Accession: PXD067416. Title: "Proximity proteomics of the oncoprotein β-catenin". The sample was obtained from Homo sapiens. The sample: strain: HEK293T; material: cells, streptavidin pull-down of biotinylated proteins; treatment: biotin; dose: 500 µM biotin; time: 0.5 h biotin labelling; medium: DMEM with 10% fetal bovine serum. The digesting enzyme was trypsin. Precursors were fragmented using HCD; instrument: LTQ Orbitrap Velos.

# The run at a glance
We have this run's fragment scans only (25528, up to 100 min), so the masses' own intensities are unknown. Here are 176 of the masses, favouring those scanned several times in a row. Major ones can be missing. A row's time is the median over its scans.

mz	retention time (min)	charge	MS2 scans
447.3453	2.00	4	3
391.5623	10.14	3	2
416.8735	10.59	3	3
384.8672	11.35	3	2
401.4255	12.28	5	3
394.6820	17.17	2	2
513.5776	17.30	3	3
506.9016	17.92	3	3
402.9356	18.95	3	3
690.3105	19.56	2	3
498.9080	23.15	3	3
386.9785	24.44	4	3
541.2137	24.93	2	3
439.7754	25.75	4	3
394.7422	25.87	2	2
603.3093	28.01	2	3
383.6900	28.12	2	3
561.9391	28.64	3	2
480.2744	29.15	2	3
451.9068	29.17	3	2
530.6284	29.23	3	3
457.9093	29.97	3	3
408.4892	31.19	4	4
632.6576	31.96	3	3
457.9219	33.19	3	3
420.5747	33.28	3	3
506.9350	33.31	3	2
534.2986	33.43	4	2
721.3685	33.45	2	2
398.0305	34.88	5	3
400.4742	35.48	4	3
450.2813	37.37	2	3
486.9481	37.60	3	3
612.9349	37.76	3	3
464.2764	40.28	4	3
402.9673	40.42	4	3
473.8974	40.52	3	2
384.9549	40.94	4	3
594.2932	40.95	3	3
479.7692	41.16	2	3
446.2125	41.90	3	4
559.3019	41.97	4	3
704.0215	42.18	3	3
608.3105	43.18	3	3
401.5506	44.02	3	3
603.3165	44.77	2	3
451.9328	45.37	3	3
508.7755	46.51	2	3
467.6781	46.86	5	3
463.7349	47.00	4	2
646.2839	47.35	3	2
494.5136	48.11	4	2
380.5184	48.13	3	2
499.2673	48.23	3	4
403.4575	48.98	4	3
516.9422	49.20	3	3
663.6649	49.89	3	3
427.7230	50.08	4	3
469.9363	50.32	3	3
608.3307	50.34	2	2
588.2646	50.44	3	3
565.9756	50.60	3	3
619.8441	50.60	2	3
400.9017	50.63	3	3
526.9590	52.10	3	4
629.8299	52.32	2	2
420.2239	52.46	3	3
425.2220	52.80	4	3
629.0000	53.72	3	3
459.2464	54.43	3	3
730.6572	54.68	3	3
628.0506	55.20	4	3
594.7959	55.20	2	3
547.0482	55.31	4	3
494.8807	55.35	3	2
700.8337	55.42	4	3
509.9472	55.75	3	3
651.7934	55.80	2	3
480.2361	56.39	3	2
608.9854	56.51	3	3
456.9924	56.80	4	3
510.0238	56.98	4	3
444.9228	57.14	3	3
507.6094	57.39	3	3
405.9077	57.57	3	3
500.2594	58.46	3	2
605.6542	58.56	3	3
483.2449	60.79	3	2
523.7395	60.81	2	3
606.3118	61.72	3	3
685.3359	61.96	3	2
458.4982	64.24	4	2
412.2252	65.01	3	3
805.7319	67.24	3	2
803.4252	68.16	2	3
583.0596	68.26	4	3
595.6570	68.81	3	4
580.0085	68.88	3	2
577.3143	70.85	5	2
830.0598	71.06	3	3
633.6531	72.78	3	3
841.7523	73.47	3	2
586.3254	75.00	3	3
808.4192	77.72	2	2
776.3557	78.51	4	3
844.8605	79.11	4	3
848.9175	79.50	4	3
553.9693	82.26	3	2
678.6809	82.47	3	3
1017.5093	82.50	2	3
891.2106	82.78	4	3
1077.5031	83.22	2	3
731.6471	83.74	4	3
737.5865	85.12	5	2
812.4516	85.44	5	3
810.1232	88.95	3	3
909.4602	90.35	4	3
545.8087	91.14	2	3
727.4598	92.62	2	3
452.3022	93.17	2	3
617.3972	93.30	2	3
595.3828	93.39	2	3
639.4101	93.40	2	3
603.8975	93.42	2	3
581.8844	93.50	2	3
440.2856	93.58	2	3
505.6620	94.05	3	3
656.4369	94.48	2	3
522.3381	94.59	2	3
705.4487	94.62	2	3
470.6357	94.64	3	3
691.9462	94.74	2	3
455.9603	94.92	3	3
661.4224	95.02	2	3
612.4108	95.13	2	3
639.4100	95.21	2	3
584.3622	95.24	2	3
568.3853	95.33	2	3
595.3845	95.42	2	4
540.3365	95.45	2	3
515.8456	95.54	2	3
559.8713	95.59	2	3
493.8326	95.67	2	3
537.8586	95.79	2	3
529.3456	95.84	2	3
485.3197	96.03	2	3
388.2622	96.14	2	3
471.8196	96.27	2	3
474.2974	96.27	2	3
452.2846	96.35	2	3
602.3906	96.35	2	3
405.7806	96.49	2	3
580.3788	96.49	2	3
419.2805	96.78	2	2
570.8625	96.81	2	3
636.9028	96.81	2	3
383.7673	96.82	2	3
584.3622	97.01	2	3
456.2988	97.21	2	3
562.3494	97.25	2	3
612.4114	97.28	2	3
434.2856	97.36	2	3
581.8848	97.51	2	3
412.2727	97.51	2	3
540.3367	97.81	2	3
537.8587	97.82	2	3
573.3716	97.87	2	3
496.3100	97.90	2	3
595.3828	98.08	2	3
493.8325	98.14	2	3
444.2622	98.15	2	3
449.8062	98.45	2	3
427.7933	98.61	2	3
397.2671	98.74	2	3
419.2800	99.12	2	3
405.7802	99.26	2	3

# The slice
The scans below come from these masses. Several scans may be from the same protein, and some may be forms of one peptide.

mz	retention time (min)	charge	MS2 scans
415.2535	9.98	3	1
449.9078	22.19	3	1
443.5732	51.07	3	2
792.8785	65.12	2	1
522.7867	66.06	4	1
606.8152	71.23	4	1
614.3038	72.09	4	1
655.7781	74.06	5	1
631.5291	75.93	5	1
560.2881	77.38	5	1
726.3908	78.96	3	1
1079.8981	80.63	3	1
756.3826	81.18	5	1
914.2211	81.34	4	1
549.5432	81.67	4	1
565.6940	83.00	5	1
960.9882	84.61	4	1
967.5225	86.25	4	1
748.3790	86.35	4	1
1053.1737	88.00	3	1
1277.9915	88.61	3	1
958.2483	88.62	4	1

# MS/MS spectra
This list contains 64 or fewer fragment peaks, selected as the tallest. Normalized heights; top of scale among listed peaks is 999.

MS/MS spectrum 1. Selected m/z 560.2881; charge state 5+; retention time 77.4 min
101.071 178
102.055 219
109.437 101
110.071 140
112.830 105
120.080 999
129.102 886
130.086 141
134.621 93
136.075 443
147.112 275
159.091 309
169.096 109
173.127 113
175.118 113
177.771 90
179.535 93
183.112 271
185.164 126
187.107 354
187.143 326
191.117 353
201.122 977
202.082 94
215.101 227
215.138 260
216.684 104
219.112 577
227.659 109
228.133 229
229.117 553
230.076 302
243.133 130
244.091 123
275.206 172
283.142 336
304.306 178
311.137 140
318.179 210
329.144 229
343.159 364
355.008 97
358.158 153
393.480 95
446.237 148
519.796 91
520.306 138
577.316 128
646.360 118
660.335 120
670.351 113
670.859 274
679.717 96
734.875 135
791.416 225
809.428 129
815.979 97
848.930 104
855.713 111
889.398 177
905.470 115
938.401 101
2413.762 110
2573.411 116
Peptide call: FAVQDVNDVLDLEWDQHLEQKKK, 0.99
From: Nuclear pore complex protein Nup214 (NUP214, P35658)
Peak annotations: y1 = 147.112, y2 = 275.206, y9(2+) = 577.316, y10(2+) = 670.351, y11(2+) = 734.875, y12(2+) = 791.416, y13(2+) = 848.930, y14(2+) = 905.470, b2 = 219.112, b3 = 318.179, b4 = 446.237, b6 = 660.335, b8 = 889.398, y1-H2O = 129.102, y1-NH3 = 130.086, a2 = 191.117, internal DVN = 329.144, internal VQD = 343.159, internal DLE = 358.158, imm Q = 101.071, imm E = 102.055, imm H = 110.071, imm F = 120.080, imm W = 159.091

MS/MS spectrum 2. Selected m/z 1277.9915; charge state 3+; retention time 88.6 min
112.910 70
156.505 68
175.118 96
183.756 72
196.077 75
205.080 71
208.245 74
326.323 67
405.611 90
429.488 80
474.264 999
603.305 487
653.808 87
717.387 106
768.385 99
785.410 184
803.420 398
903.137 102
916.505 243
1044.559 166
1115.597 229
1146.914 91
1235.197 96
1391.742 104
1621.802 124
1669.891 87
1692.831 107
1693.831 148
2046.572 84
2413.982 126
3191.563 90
Peptide call: IASAQTNVSALETQVAAAVQALADDYLAQLSLEPTTR at M+2, 0.70; else IASAQTNVSALETQVAAAVQ[+0.9840]ALADDYLAQLSLEPTTR at M+1, 0.05; else IASAQTNVSALETQ[+0.9840]VAAAVQALADDYLAQLSLEPTTR at M+1, 0.05; else other, 0.20
Deamidation and a 13C precursor both add about 1 Da.
From: Trophinin (TRO, Q12816)
Peak annotations for the leading candidate: y1 = 175.118, y4 = 474.264, y5 = 603.305, y7 = 803.420, y8 = 916.505, y9 = 1044.559, y10 = 1115.597, y12 = 1391.742, y14 = 1621.802, y15 = 1692.831, b8 = 785.410, b8-NH3 = 768.385, y15 M+1 = 1693.831

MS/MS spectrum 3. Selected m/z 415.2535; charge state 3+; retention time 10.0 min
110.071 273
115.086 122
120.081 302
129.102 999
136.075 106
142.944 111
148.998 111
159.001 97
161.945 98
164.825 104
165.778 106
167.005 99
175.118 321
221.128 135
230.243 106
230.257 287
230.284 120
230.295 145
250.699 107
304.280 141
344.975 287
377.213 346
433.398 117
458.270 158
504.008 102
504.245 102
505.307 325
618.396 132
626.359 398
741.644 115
Peptide call: LRTSPALKTTR, 0.99
From: Centrosomal protein of 170 kDa (CEP170, Q5SW79)
Peak annotations: y1 = 175.118, y3 = 377.213, y4 = 505.307, y5 = 618.396, b4 = 458.270, b6 = 626.359, b4-NH3(2+) = 221.128

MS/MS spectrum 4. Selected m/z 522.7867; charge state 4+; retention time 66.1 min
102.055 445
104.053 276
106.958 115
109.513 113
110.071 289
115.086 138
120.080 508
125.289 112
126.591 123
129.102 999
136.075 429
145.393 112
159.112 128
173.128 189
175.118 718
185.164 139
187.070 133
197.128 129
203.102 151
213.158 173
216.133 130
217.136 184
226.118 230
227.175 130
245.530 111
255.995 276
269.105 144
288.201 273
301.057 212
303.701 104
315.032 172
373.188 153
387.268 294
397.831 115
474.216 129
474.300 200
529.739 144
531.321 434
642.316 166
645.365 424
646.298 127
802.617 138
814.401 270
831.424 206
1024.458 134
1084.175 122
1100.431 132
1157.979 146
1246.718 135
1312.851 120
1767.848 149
Peptide call: SKDSVEKLATVVGENGSVLR, 0.90
From: Inner centromere protein (INCENP, Q9NQS7)
Peak annotations: y1 = 175.118, y2 = 288.201, y3 = 387.268, y4 = 474.300, y5 = 531.321, y6 = 645.365, y8 = 831.424, b2 = 216.133, b6 = 646.298, y8-NH3 = 814.401, imm E = 102.055

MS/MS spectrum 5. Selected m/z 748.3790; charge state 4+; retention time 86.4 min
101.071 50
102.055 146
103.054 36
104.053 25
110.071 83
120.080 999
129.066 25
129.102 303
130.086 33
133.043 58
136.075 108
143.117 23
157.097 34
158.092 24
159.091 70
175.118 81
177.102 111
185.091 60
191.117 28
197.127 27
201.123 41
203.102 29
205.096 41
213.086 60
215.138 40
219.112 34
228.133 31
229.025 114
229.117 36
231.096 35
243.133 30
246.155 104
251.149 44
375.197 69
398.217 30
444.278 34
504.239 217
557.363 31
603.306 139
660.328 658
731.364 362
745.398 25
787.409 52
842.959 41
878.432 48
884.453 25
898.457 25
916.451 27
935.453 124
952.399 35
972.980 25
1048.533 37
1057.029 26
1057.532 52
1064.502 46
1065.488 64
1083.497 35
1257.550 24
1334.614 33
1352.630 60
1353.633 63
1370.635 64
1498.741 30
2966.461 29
Peptide call: ETTESLHGDISSLKTTLLEGFAGVEEAR, 0.99
From: Nuclear pore complex protein Nup214 (NUP214, P35658)
Peak annotations: y1 = 175.118, y2 = 246.155, y3 = 375.197, y4 = 504.239, y5 = 603.306, y6 = 660.328, y7 = 731.364, y8 = 878.432, y9 = 935.453, y10 = 1064.502, b2 = 231.096, b10 = 1083.497, b12 = 1257.550, b13 = 1370.635, b14 = 1498.741, b20(2+) = 1057.029, y1-NH3 = 158.092, b2-H2O = 213.086, b9-H2O = 952.399, b10-H2O = 1065.488, b13-H2O = 1352.630, b17-H2O(2+) = 898.457, a1 = 102.055, a2 = 203.102, internal AG-CO = 101.071, internal AG = 129.066, internal GV-CO = 129.102, internal GV = 157.097, internal GF-CO = 177.102, internal FA-CO = 191.117, internal TL-H2O = 197.127, internal SL = 201.123, internal GF = 205.096, internal TL = 215.138, internal FA = 219.112, internal AGV = 228.133, internal DI = 229.117, internal LE = 243.133, internal LH = 251.149, internal LKTT = 444.278, imm H = 110.071, imm F = 120.080, b20(2+) M+1 = 1057.532, b13-H2O M+1 = 1353.633

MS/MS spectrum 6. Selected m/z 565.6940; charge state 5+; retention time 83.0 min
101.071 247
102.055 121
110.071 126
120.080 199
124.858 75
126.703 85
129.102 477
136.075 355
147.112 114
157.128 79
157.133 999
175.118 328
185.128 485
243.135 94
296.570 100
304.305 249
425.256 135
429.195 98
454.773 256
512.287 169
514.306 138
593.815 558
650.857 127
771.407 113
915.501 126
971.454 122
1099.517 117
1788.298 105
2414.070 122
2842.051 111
Peptide call: ALEDADEKVQLANQIYDLVDRHLR, 0.90
From: Inhibitor of growth protein 3 (ING3, Q9NXR8)
Peak annotations: y1 = 175.118, y3 = 425.256, y7(2+) = 454.773, y8(2+) = 512.287, y9(2+) = 593.815, y12(2+) = 771.407, b2 = 185.128, b4 = 429.195, b9 = 971.454, b10 = 1099.517, a2 = 157.133, internal LE = 243.135, imm Q = 101.071, imm E = 102.055, imm H = 110.071, imm Y = 136.075

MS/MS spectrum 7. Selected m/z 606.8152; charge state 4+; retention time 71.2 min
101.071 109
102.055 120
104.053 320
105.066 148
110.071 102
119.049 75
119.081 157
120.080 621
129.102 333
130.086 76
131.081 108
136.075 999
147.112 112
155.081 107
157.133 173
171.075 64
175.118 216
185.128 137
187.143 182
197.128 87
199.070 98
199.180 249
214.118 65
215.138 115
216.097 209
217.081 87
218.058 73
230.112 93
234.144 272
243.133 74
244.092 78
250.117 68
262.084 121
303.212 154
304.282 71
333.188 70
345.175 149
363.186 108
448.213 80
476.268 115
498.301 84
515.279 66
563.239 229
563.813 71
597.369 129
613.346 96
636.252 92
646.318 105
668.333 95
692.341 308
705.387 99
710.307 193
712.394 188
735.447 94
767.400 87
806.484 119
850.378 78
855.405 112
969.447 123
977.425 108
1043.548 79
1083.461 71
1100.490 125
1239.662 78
Peptide call: VRELVDKATNVVMNYSEIESK, 0.99
From: Clathrin interactor 1 (CLINT1, Q14677)
Peak annotations: y1 = 147.112, y2 = 234.144, y3 = 363.186, y4 = 476.268, y6 = 692.341, y7 = 855.405, y8 = 969.447, y9 = 1100.490, b4 = 498.301, b5 = 597.369, b6 = 712.394, b10(2+) = 563.813, b11(2+) = 613.346, y1-H2O = 129.102, y1-NH3 = 130.086, y3-H2O = 345.175, y9-NH3 = 1083.461, b2-NH3(2+) = 120.080, internal SE-H2O = 199.070, internal NV = 214.118, internal EL-CO = 215.138, internal TN = 216.097, internal SE = 217.081, internal EL = 243.133, imm E = 102.055, imm M = 104.053, imm Y = 136.075

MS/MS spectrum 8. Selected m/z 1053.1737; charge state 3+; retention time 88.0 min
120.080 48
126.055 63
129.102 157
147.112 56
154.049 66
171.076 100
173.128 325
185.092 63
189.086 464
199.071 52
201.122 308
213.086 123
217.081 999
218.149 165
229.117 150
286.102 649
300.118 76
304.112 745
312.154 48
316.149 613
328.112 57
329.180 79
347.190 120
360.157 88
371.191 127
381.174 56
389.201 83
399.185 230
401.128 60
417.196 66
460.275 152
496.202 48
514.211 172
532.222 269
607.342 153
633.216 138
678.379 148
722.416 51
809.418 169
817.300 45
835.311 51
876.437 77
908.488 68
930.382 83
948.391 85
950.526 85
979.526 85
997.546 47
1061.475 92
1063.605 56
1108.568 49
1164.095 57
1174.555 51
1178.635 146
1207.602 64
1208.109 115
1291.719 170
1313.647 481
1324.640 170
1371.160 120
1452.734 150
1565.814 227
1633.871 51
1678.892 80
Peptide call: SESLDPDSSMDTTLILKDTEAVMAFLEAK, 0.99
From: Centrosomal protein of 170 kDa (CEP170, Q5SW79)
Peak annotations: y1 = 147.112, y2 = 218.149, y3 = 347.190, y4 = 460.275, y5 = 607.342, y6 = 678.379, y7 = 809.418, y8 = 908.488, y9 = 979.526, y10 = 1108.568, y12 = 1324.640, y13 = 1452.734, y14 = 1565.814, y15 = 1678.892, y18(2+) = 997.546, y21(2+) = 1164.095, y22(2+) = 1207.602, y24(2+) = 1313.647, y25(2+) = 1371.160, b2 = 217.081, b3 = 304.112, b4 = 417.196, b5 = 532.222, y1-H2O = 129.102, y2-NH3 = 201.122, y3-H2O = 329.180, b2-H2O = 199.071, b3-H2O = 286.102, b4-H2O = 399.185, b5-H2O = 514.211, a2 = 189.086, a4 = 389.201, internal DP-CO = 185.092, internal DP = 213.086, internal PDS = 300.118, internal SLD = 316.149, internal DPD = 328.112, internal PDSSMD = 633.216, imm F = 120.080, y22(2+) M+1 = 1208.109
Apparently also in the isolation window: VEMLDNLLDIEVAYSLLR, 2+, precursor 1053.56. Ions: b2 = 229.117, b3 = 360.157, y6 = 722.416, y8 = 950.526, y9 = 1063.605, y10 = 1178.635, y11 = 1291.719, y14 = 1633.871

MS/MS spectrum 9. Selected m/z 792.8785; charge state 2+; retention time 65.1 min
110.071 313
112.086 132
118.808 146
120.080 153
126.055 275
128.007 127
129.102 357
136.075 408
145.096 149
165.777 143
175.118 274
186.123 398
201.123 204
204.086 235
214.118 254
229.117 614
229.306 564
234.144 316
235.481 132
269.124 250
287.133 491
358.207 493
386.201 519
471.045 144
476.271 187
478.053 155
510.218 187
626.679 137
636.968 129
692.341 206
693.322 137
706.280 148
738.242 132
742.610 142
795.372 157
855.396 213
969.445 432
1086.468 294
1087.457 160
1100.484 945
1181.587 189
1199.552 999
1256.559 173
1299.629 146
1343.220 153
Against scan 7, the neutral mass is about 839.49 Da lighter. Shared peaks include that scan's y2, y4, y6, y7, y8 and y9.
Peptide call: ATNVVMNYSEIESK, 0.99
From: Clathrin interactor 1 (CLINT1, Q14677)
Peak annotations: y2 = 234.144, y4 = 476.271, y6 = 692.341, y7 = 855.396, y8 = 969.445, y9 = 1100.484, y10 = 1199.552, b3 = 287.133, b4 = 386.201, y1-H2O = 129.102, b3-H2O = 269.124, a2 = 145.096, a4 = 358.207, internal NV-CO = 186.123, internal NV = 214.118, imm Y = 136.075

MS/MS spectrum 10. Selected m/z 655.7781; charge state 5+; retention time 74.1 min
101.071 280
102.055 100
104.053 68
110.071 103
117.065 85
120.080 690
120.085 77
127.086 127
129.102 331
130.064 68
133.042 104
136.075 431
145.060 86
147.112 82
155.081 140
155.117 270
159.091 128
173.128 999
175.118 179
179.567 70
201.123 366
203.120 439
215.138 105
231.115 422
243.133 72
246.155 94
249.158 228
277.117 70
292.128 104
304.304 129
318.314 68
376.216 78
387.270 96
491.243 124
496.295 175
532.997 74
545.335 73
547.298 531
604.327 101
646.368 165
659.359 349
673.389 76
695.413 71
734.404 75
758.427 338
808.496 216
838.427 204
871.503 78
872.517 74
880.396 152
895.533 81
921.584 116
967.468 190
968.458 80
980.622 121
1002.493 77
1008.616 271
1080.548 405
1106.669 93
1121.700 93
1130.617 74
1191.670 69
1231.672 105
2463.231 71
Peptide call: TVLQRPLSLIQGPPGTGKTVTSATIVYHLAR, 0.90
From: Regulator of nonsense transcripts 1 (UPF1, Q92900)
Peak annotations: y1 = 175.118, y2 = 246.155, y4 = 496.295, y5 = 659.359, y6 = 758.427, y7 = 871.503, y10 = 1130.617, y11 = 1231.672, b2 = 201.123, b6 = 695.413, b7 = 808.496, b8 = 895.533, b9 = 1008.616, b10 = 1121.700, a2 = 173.128, a9 = 980.622, internal IVY = 376.216, imm Q = 101.071, imm H = 110.071, imm Y = 136.075, y7 M+1 = 872.517

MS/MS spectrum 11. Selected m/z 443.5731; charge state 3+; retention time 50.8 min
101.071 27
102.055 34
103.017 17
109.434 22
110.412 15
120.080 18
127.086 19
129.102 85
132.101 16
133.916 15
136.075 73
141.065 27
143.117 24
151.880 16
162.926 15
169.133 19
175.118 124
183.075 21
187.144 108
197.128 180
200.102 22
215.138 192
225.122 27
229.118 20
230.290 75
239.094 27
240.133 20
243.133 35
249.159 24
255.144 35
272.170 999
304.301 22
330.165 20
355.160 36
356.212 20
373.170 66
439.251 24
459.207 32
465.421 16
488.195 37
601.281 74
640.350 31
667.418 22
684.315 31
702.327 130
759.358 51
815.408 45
Peptide call: ELLTLDEKDPR, 0.80; else other, 0.20
From: Small ribosomal subunit protein uS4 (RPS9, P46781), if the peptide is right
Peak annotations: y1 = 175.118, y2 = 272.170, y6 = 759.358, b2 = 243.133, b3 = 356.212, y2-NH3 = 255.144, b2-H2O = 225.122, b4-H2O = 439.251, a1 = 102.055, a2 = 215.138, internal LD = 229.118, internal TLD = 330.165, internal DEK-H2O = 355.160, internal DEK = 373.170, internal TLDE = 459.207, internal DEKD = 488.195

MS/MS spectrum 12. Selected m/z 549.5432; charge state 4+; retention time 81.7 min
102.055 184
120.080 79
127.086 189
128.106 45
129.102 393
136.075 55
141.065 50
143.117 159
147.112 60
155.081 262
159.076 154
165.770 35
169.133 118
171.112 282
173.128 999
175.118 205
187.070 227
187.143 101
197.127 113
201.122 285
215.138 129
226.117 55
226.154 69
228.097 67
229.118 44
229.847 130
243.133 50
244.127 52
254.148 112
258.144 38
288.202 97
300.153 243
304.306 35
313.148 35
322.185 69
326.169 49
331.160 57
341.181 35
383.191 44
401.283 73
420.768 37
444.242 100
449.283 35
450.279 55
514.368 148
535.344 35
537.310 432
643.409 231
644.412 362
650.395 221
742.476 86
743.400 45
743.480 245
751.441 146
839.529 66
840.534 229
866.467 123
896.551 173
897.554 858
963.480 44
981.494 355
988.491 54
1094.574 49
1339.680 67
Peptide call: LGELSDKIGSTIDDTISKFR, 0.99
From: Clathrin interactor 1 (CLINT1, Q14677)
Peak annotations: y1 = 175.118, y2 = 322.185, y3 = 450.279, y4 = 537.310, y5 = 650.395, y6 = 751.441, y7 = 866.467, y8 = 981.494, y9 = 1094.574, y12 = 1339.680, b2 = 171.112, b3 = 300.153, y8-H2O = 963.480, a2 = 143.117, internal SDK-H2O = 313.148, internal SDK = 331.160, internal LSDK = 444.242, imm E = 102.055, imm F = 120.080
Apparently also in the isolation window: SLGPVELLLR, 2+, precursor 548.84. Ions: b2 = 201.122, b3 = 258.144, y2 = 288.202, y3 = 401.283, y4 = 514.368, y5 = 643.409, y6 = 742.476, y7 = 839.529, y8 = 896.551

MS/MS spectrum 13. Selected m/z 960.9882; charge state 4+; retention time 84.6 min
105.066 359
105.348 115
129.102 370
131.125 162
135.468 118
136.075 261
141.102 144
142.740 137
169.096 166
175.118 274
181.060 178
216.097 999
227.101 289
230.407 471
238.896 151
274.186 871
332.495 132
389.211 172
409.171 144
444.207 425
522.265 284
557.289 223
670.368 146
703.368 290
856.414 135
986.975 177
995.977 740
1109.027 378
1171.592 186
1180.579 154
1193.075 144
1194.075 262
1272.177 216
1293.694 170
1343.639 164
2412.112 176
Peptide call: SQLDILSLLKQESPAPEPPTQHSYTYNVSNLDVR at M+1, 0.85; else other, 0.15
From: Histone-lysine N-methyltransferase 2D (KMT2D, O14686)
Peak annotations: y1 = 175.118, y2 = 274.186, y3 = 389.211, y6 = 703.368, y10 = 1180.579, y11 = 1343.639, y17(2+) = 995.977, y19(2+) = 1109.027, y21(2+) = 1193.075, b2 = 216.097, b4 = 444.207, b5 = 557.289, b6 = 670.368, y17-H2O(2+) = 986.975, internal PA-CO = 141.102, internal PA = 169.096, internal PE = 227.101, imm Y = 136.075

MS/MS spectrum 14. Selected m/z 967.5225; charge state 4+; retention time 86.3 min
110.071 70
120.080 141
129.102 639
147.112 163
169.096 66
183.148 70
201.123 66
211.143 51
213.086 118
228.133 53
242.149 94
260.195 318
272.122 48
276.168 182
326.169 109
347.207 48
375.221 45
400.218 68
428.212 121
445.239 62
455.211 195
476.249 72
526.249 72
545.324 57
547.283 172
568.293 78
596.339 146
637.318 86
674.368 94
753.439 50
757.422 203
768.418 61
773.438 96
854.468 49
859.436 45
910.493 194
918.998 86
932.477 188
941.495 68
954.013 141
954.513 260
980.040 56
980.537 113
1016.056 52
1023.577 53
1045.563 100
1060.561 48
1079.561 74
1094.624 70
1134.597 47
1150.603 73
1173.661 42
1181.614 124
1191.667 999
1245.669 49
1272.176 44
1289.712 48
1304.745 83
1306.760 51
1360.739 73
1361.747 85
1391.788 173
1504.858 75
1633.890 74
Peptide call: FKAEAPLPSPKLEGELQ[+0.9840]APDLELSLPAIHVEGLDIK at M+1, 0.55; else FKAEAPLPSPKLEGELQAPDLELSLPAIHVEGLDIK at M+2, 0.35
Deamidation and a 13C precursor both add about 1 Da.
From: Neuroblast differentiation-associated protein AHNAK (AHNAK, Q09666)
Peak annotations for the leading candidate: y1 = 147.112, y2 = 260.195, y3 = 375.221, y5 = 545.324, y6 = 674.368, y7 = 773.438, y8 = 910.493, y9 = 1023.577, y10 = 1094.624, y11 = 1191.667, y11(2+) = 596.339, y12 = 1304.745, y13 = 1391.788, y14 = 1504.858, y15 = 1633.890, y18(2+) = 980.040, b2 = 276.168, b3 = 347.207, b4 = 476.249, b5 = 547.283, b7 = 757.422, b8 = 854.468, b9 = 941.495, b17(2+) = 918.998, b18(2+) = 954.513, b20(2+) = 1060.561, b22(2+) = 1181.614, y1-H2O = 129.102, y11-H2O = 1173.661, internal AP = 169.096, internal PL-CO = 183.148, internal LS = 201.123, internal PL = 211.143, internal PD = 213.086, internal AEA = 272.122, internal PDL = 326.169, internal KAEA = 400.218, internal PDLE = 455.211, internal PDLEL = 568.293, imm H = 110.071, imm F = 120.080, y18(2+) M+1 = 980.537

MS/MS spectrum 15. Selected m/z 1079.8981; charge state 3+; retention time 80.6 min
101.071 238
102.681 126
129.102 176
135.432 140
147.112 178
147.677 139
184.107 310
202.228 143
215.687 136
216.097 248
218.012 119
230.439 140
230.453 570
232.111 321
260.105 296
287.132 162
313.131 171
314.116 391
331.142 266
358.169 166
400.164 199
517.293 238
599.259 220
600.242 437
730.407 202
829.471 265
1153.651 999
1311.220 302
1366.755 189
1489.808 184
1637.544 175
Peptide call: QMASQAPAVNTLTESTLKNVPQVVNVQELK, 0.90
From: Nuclear pore complex protein Nup214 (NUP214, P35658)
Peak annotations: y1 = 147.112, y4 = 517.293, y6 = 730.407, y7 = 829.471, y10 = 1153.651, y12 = 1366.755, y24(2+) = 1311.220, b2 = 260.105, b3 = 331.142, y1-H2O = 129.102, b3-H2O = 313.131, b3-NH3 = 314.116, b4-H2O = 400.164, b6-H2O = 599.259, b6-NH3 = 600.242, a1 = 101.071, a2 = 232.111, internal SQ = 216.097, internal ASQ = 287.132, internal ASQA = 358.169

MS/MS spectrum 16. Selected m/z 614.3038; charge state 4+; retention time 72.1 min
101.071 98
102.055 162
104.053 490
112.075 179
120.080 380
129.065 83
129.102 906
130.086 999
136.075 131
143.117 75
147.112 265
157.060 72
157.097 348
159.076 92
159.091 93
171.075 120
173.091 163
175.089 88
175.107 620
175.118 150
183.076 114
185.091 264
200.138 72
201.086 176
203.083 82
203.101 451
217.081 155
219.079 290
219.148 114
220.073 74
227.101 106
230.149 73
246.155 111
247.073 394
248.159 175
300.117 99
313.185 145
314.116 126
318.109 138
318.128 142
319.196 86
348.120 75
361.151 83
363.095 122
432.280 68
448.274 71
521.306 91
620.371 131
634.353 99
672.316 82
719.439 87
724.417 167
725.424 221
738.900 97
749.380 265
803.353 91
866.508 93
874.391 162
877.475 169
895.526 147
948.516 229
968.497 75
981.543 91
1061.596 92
Peptide call: TTDMAPSKETEMALAKDMALATK, 0.99
From: Microtubule-associated protein 4 (MAP4, P27816)
Peak annotations: y1 = 147.112, y2 = 248.159, y3 = 319.196, y4 = 432.280, y6 = 634.353, y7 = 749.380, y8 = 877.475, y9 = 948.516, y10 = 1061.596, b2 = 203.101, b3 = 318.128, y1-H2O = 129.102, y1-NH3 = 130.086, y2-H2O = 230.149, b2-H2O = 185.091, b3-H2O = 300.117, a2 = 175.107, internal PSK = 313.185, internal DMA = 318.109, internal TDM = 348.120, internal PSKETE = 672.316, imm E = 102.055, imm M = 104.053

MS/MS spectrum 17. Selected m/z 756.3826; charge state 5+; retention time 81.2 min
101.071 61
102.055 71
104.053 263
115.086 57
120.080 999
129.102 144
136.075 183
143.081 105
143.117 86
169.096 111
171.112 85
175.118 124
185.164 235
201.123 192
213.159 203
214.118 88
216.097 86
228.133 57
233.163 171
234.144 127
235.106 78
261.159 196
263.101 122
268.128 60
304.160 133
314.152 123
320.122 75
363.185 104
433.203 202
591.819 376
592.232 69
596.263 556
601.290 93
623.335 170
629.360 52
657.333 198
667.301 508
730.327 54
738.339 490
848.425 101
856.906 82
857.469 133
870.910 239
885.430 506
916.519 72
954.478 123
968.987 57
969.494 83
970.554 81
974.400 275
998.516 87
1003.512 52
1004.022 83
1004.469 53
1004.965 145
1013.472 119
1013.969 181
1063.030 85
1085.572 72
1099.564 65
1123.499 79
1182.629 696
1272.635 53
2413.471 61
Peptide call: LVSQDNFGFDLPAVEAATKKHEAIETDIAAYEER, 0.90
From: Spectrin beta chain, non-erythrocytic 1 (SPTBN1, Q01082)
Peak annotations: y1 = 175.118, y2 = 304.160, y3 = 433.203, y4 = 596.263, y5 = 667.301, y6 = 738.339, b2 = 213.159, b10 = 1123.499, a2 = 185.164, internal GFD = 320.122, imm Q = 101.071, imm E = 102.055, imm F = 120.080, imm Y = 136.075

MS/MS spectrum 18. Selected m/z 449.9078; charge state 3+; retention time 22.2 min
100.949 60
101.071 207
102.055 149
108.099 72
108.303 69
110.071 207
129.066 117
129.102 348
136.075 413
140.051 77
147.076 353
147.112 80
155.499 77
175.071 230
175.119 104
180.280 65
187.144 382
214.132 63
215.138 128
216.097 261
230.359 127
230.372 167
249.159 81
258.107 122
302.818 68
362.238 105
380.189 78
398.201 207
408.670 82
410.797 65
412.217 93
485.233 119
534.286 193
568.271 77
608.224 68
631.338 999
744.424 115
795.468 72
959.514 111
Peptide call: SSTLSQLPGDKSK, 0.99
From: C-Jun-amino-terminal kinase-interacting protein 4 (SPAG9, O60271)
Peak annotations: y1 = 147.112, y3 = 362.238, y5 = 534.286, y6 = 631.338, y7 = 744.424, y9 = 959.514, b2 = 175.071, y1-H2O = 129.102, b3-H2O = 258.107, a2 = 147.076, internal PGDK = 398.201, internal PGDKS = 485.233, imm Q = 101.071

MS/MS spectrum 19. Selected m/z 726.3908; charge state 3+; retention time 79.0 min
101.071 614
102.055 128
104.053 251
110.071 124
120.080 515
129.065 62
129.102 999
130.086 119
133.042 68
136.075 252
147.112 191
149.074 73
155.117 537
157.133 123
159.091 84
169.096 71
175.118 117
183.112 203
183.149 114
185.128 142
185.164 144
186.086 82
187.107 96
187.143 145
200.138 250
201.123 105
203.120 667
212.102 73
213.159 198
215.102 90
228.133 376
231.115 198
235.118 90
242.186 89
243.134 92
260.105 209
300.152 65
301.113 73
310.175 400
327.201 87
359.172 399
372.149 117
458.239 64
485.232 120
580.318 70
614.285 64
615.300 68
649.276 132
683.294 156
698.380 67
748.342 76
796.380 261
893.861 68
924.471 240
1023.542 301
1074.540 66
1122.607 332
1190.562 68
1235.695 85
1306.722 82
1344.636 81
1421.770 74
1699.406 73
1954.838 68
Peptide call: VMQVLNADAIVVKLNSGDYK, 0.99
From: Staphylococcal nuclease domain-containing protein 1 (SND1, Q7KZF4)
Peak annotations: y1 = 147.112, y2 = 310.175, y6 = 683.294, y7 = 796.380, y8 = 924.471, y9 = 1023.542, y10 = 1122.607, y11 = 1235.695, y12 = 1306.722, y13 = 1421.770, b2 = 231.115, b3 = 359.172, b4 = 458.239, y1-H2O = 129.102, y1-NH3 = 130.086, a2 = 203.120, internal DAI = 300.152, internal NAD = 301.113, internal VLN = 327.201, internal NADA = 372.149, imm Q = 101.071, imm M = 104.053, imm Y = 136.075

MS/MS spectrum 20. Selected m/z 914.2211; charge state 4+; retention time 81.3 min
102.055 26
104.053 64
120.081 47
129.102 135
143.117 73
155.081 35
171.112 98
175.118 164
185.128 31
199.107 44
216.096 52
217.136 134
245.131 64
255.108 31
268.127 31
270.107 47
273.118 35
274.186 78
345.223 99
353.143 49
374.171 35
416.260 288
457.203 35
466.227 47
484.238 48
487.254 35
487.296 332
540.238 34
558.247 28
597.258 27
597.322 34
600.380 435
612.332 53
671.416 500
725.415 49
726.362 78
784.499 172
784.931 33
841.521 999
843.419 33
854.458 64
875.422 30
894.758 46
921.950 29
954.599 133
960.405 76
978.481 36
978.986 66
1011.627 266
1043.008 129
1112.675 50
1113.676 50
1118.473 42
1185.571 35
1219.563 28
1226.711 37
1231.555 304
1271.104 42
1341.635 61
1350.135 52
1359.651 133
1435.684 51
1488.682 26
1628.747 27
Peptide call: MIEDAERDGTLKPGDTIIEPTSGNTGIGLALAAAVR at M+1, 0.90
From: Cystathionine beta-synthase (CBS, P35520)
Peak annotations: y1 = 175.118, y2 = 274.186, y3 = 345.223, y4 = 416.260, y5 = 487.296, y6 = 600.380, y7 = 671.416, y8 = 784.499, y9 = 841.521, y10 = 954.599, y11 = 1011.627, y12 = 1112.675, y13 = 1226.711, y17(2+) = 784.931, b2 = 245.131, b3 = 374.171, b8 = 960.405, b10 = 1118.473, b11 = 1231.555, b12 = 1359.651, b15 = 1628.747, b17(2+) = 921.950, b18(2+) = 978.481, b19(2+) = 1043.008, b22(2+) = 1185.571, b24(2+) = 1271.104, b26(2+) = 1350.135, b12-H2O = 1341.635, a2 = 217.136, internal GI-CO = 143.117, internal PG = 155.081, internal GI = 171.112, internal LA = 185.128, internal PT = 199.107, internal NT = 216.096, internal GNT-H2O = 255.108, internal PGD = 270.107, internal GNT = 273.118, internal PTSGN = 457.203, internal PGDTI = 484.238, internal PTSGNT = 558.247, internal PGDTII = 597.322, imm E = 102.055, imm M = 104.053, b18(2+) M+1 = 978.986, y12 M+1 = 1113.676

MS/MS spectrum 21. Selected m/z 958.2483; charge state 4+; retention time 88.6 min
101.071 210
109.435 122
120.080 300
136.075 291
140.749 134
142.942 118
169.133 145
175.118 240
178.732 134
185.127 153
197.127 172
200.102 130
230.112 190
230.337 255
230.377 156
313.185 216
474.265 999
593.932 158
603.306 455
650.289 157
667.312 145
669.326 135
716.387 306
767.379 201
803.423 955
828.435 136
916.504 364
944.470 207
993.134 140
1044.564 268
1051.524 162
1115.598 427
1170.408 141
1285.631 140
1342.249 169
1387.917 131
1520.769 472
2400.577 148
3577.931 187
Peptide call: IASAQTNVSALETQVAAAVQALADDYLAQLSLEPTTR, 0.90
From: Trophinin (TRO, Q12816)
Peak annotations: y1 = 175.118, y4 = 474.265, y5 = 603.306, y6 = 716.387, y7 = 803.423, y8 = 916.504, y9 = 1044.564, y10 = 1115.598, b2 = 185.127, internal AQ = 200.102, internal QT = 230.112, internal QAL = 313.185, imm Q = 101.071, imm Y = 136.075

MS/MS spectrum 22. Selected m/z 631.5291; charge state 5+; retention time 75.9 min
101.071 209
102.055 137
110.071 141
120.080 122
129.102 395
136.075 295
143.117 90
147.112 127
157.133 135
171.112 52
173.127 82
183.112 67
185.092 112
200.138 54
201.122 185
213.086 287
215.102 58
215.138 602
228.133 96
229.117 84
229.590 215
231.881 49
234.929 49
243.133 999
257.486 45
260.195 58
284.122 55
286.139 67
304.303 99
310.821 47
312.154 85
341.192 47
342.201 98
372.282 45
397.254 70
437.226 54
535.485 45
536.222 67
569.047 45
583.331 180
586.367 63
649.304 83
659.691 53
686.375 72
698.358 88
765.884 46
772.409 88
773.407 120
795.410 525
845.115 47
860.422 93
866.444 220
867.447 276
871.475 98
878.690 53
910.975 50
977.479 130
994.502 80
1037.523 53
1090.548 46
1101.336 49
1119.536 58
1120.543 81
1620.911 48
Peptide call: LEVPDMNIRGPKVDVNAPDVQAPDWHLK, 0.90
From: Neuroblast differentiation-associated protein AHNAK (AHNAK, Q09666)
Peak annotations: y1 = 147.112, y2 = 260.195, y3 = 397.254, y4 = 583.331, y5 = 698.358, y6 = 795.410, y7 = 866.444, y8 = 994.502, y23(3+) = 867.447, b2 = 243.133, b3 = 342.201, y1-H2O = 129.102, y8-NH3 = 977.479, a2 = 215.138, internal PD-CO = 185.092, internal NI-CO = 200.138, internal EV-CO = 201.122, internal PD = 213.086, internal VD = 215.102, internal NI = 228.133, internal EV = 229.117, internal APD = 284.122, internal VPD = 312.154, internal WHL = 437.226, internal PDWH = 536.222, internal PDWHL = 649.304, imm Q = 101.071, imm E = 102.055, imm H = 110.071

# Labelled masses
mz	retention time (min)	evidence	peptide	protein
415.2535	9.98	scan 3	LRTSPALKTTR	CEP170
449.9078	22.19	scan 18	SSTLSQLPGDKSK	SPAG9
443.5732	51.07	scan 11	ELLTLDEKDPR (uncertain)	RPS9, if the peptide is right
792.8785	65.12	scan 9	ATNVVMNYSEIESK	CLINT1
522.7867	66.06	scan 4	SKDSVEKLATVVGENGSVLR	INCENP
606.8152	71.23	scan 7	VRELVDKATNVVMNYSEIESK	CLINT1
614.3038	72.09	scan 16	TTDMAPSKETEMALAKDMALATK	MAP4
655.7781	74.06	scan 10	TVLQRPLSLIQGPPGTGKTVTSATIVYHLAR	UPF1
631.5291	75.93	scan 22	LEVPDMNIRGPKVDVNAPDVQAPDWHLK	AHNAK
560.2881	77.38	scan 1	FAVQDVNDVLDLEWDQHLEQKKK	NUP214
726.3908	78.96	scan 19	VMQVLNADAIVVKLNSGDYK	SND1
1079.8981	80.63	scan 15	QMASQAPAVNTLTESTLKNVPQVVNVQELK	NUP214
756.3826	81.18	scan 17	LVSQDNFGFDLPAVEAATKKHEAIETDIAAYEER	SPTBN1
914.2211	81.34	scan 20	MIEDAERDGTLKPGDTIIEPTSGNTGIGLALAAAVR at M+1	CBS
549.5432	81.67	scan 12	LGELSDKIGSTIDDTISKFR	CLINT1
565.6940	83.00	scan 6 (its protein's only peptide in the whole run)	ALEDADEKVQLANQIYDLVDRHLR	ING3 (rests on one peptide)
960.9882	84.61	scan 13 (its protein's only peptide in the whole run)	SQLDILSLLKQESPAPEPPTQHSYTYNVSNLDVR at M+1	KMT2D (rests on one peptide)
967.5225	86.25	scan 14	FKAEAPLPSPKLEGELQ[+0.9840]APDLELSLPAIHVEGLDIK at M+1 (uncertain)	AHNAK
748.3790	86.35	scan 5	ETTESLHGDISSLKTTLLEGFAGVEEAR	NUP214
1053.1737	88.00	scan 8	SESLDPDSSMDTTLILKDTEAVMAFLEAK	CEP170
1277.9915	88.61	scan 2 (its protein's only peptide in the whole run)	IASAQTNVSALETQVAAAVQALADDYLAQLSLEPTTR at M+2 (uncertain)	TRO (rests on one peptide)
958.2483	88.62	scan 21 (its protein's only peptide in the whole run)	IASAQTNVSALETQVAAAVQALADDYLAQLSLEPTTR	TRO (rests on one peptide)

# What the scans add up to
- Scans 1, 5 and 15: 3 peptides of Nuclear pore complex protein Nup214 (NUP214, P35658). These scans cover residues 756-783, 823-845 and 1100-1129 of its 2090 residues.
- Scans 3 and 8: 2 peptides of Centrosomal protein of 170 kDa (CEP170, Q5SW79). These scans cover residues 879-907 and 1257-1267 of its 1584 residues.
- Scans 7, 9 and 12: 3 peptides of Clathrin interactor 1 (CLINT1, Q14677). These scans cover residues 7-27 and 201-220 of its 625 residues.
- Scans 14 and 22: 2 peptides of Neuroblast differentiation-associated protein AHNAK (AHNAK, Q09666). These scans cover residues 2482-2509 and 5102-5137 of its 5890 residues.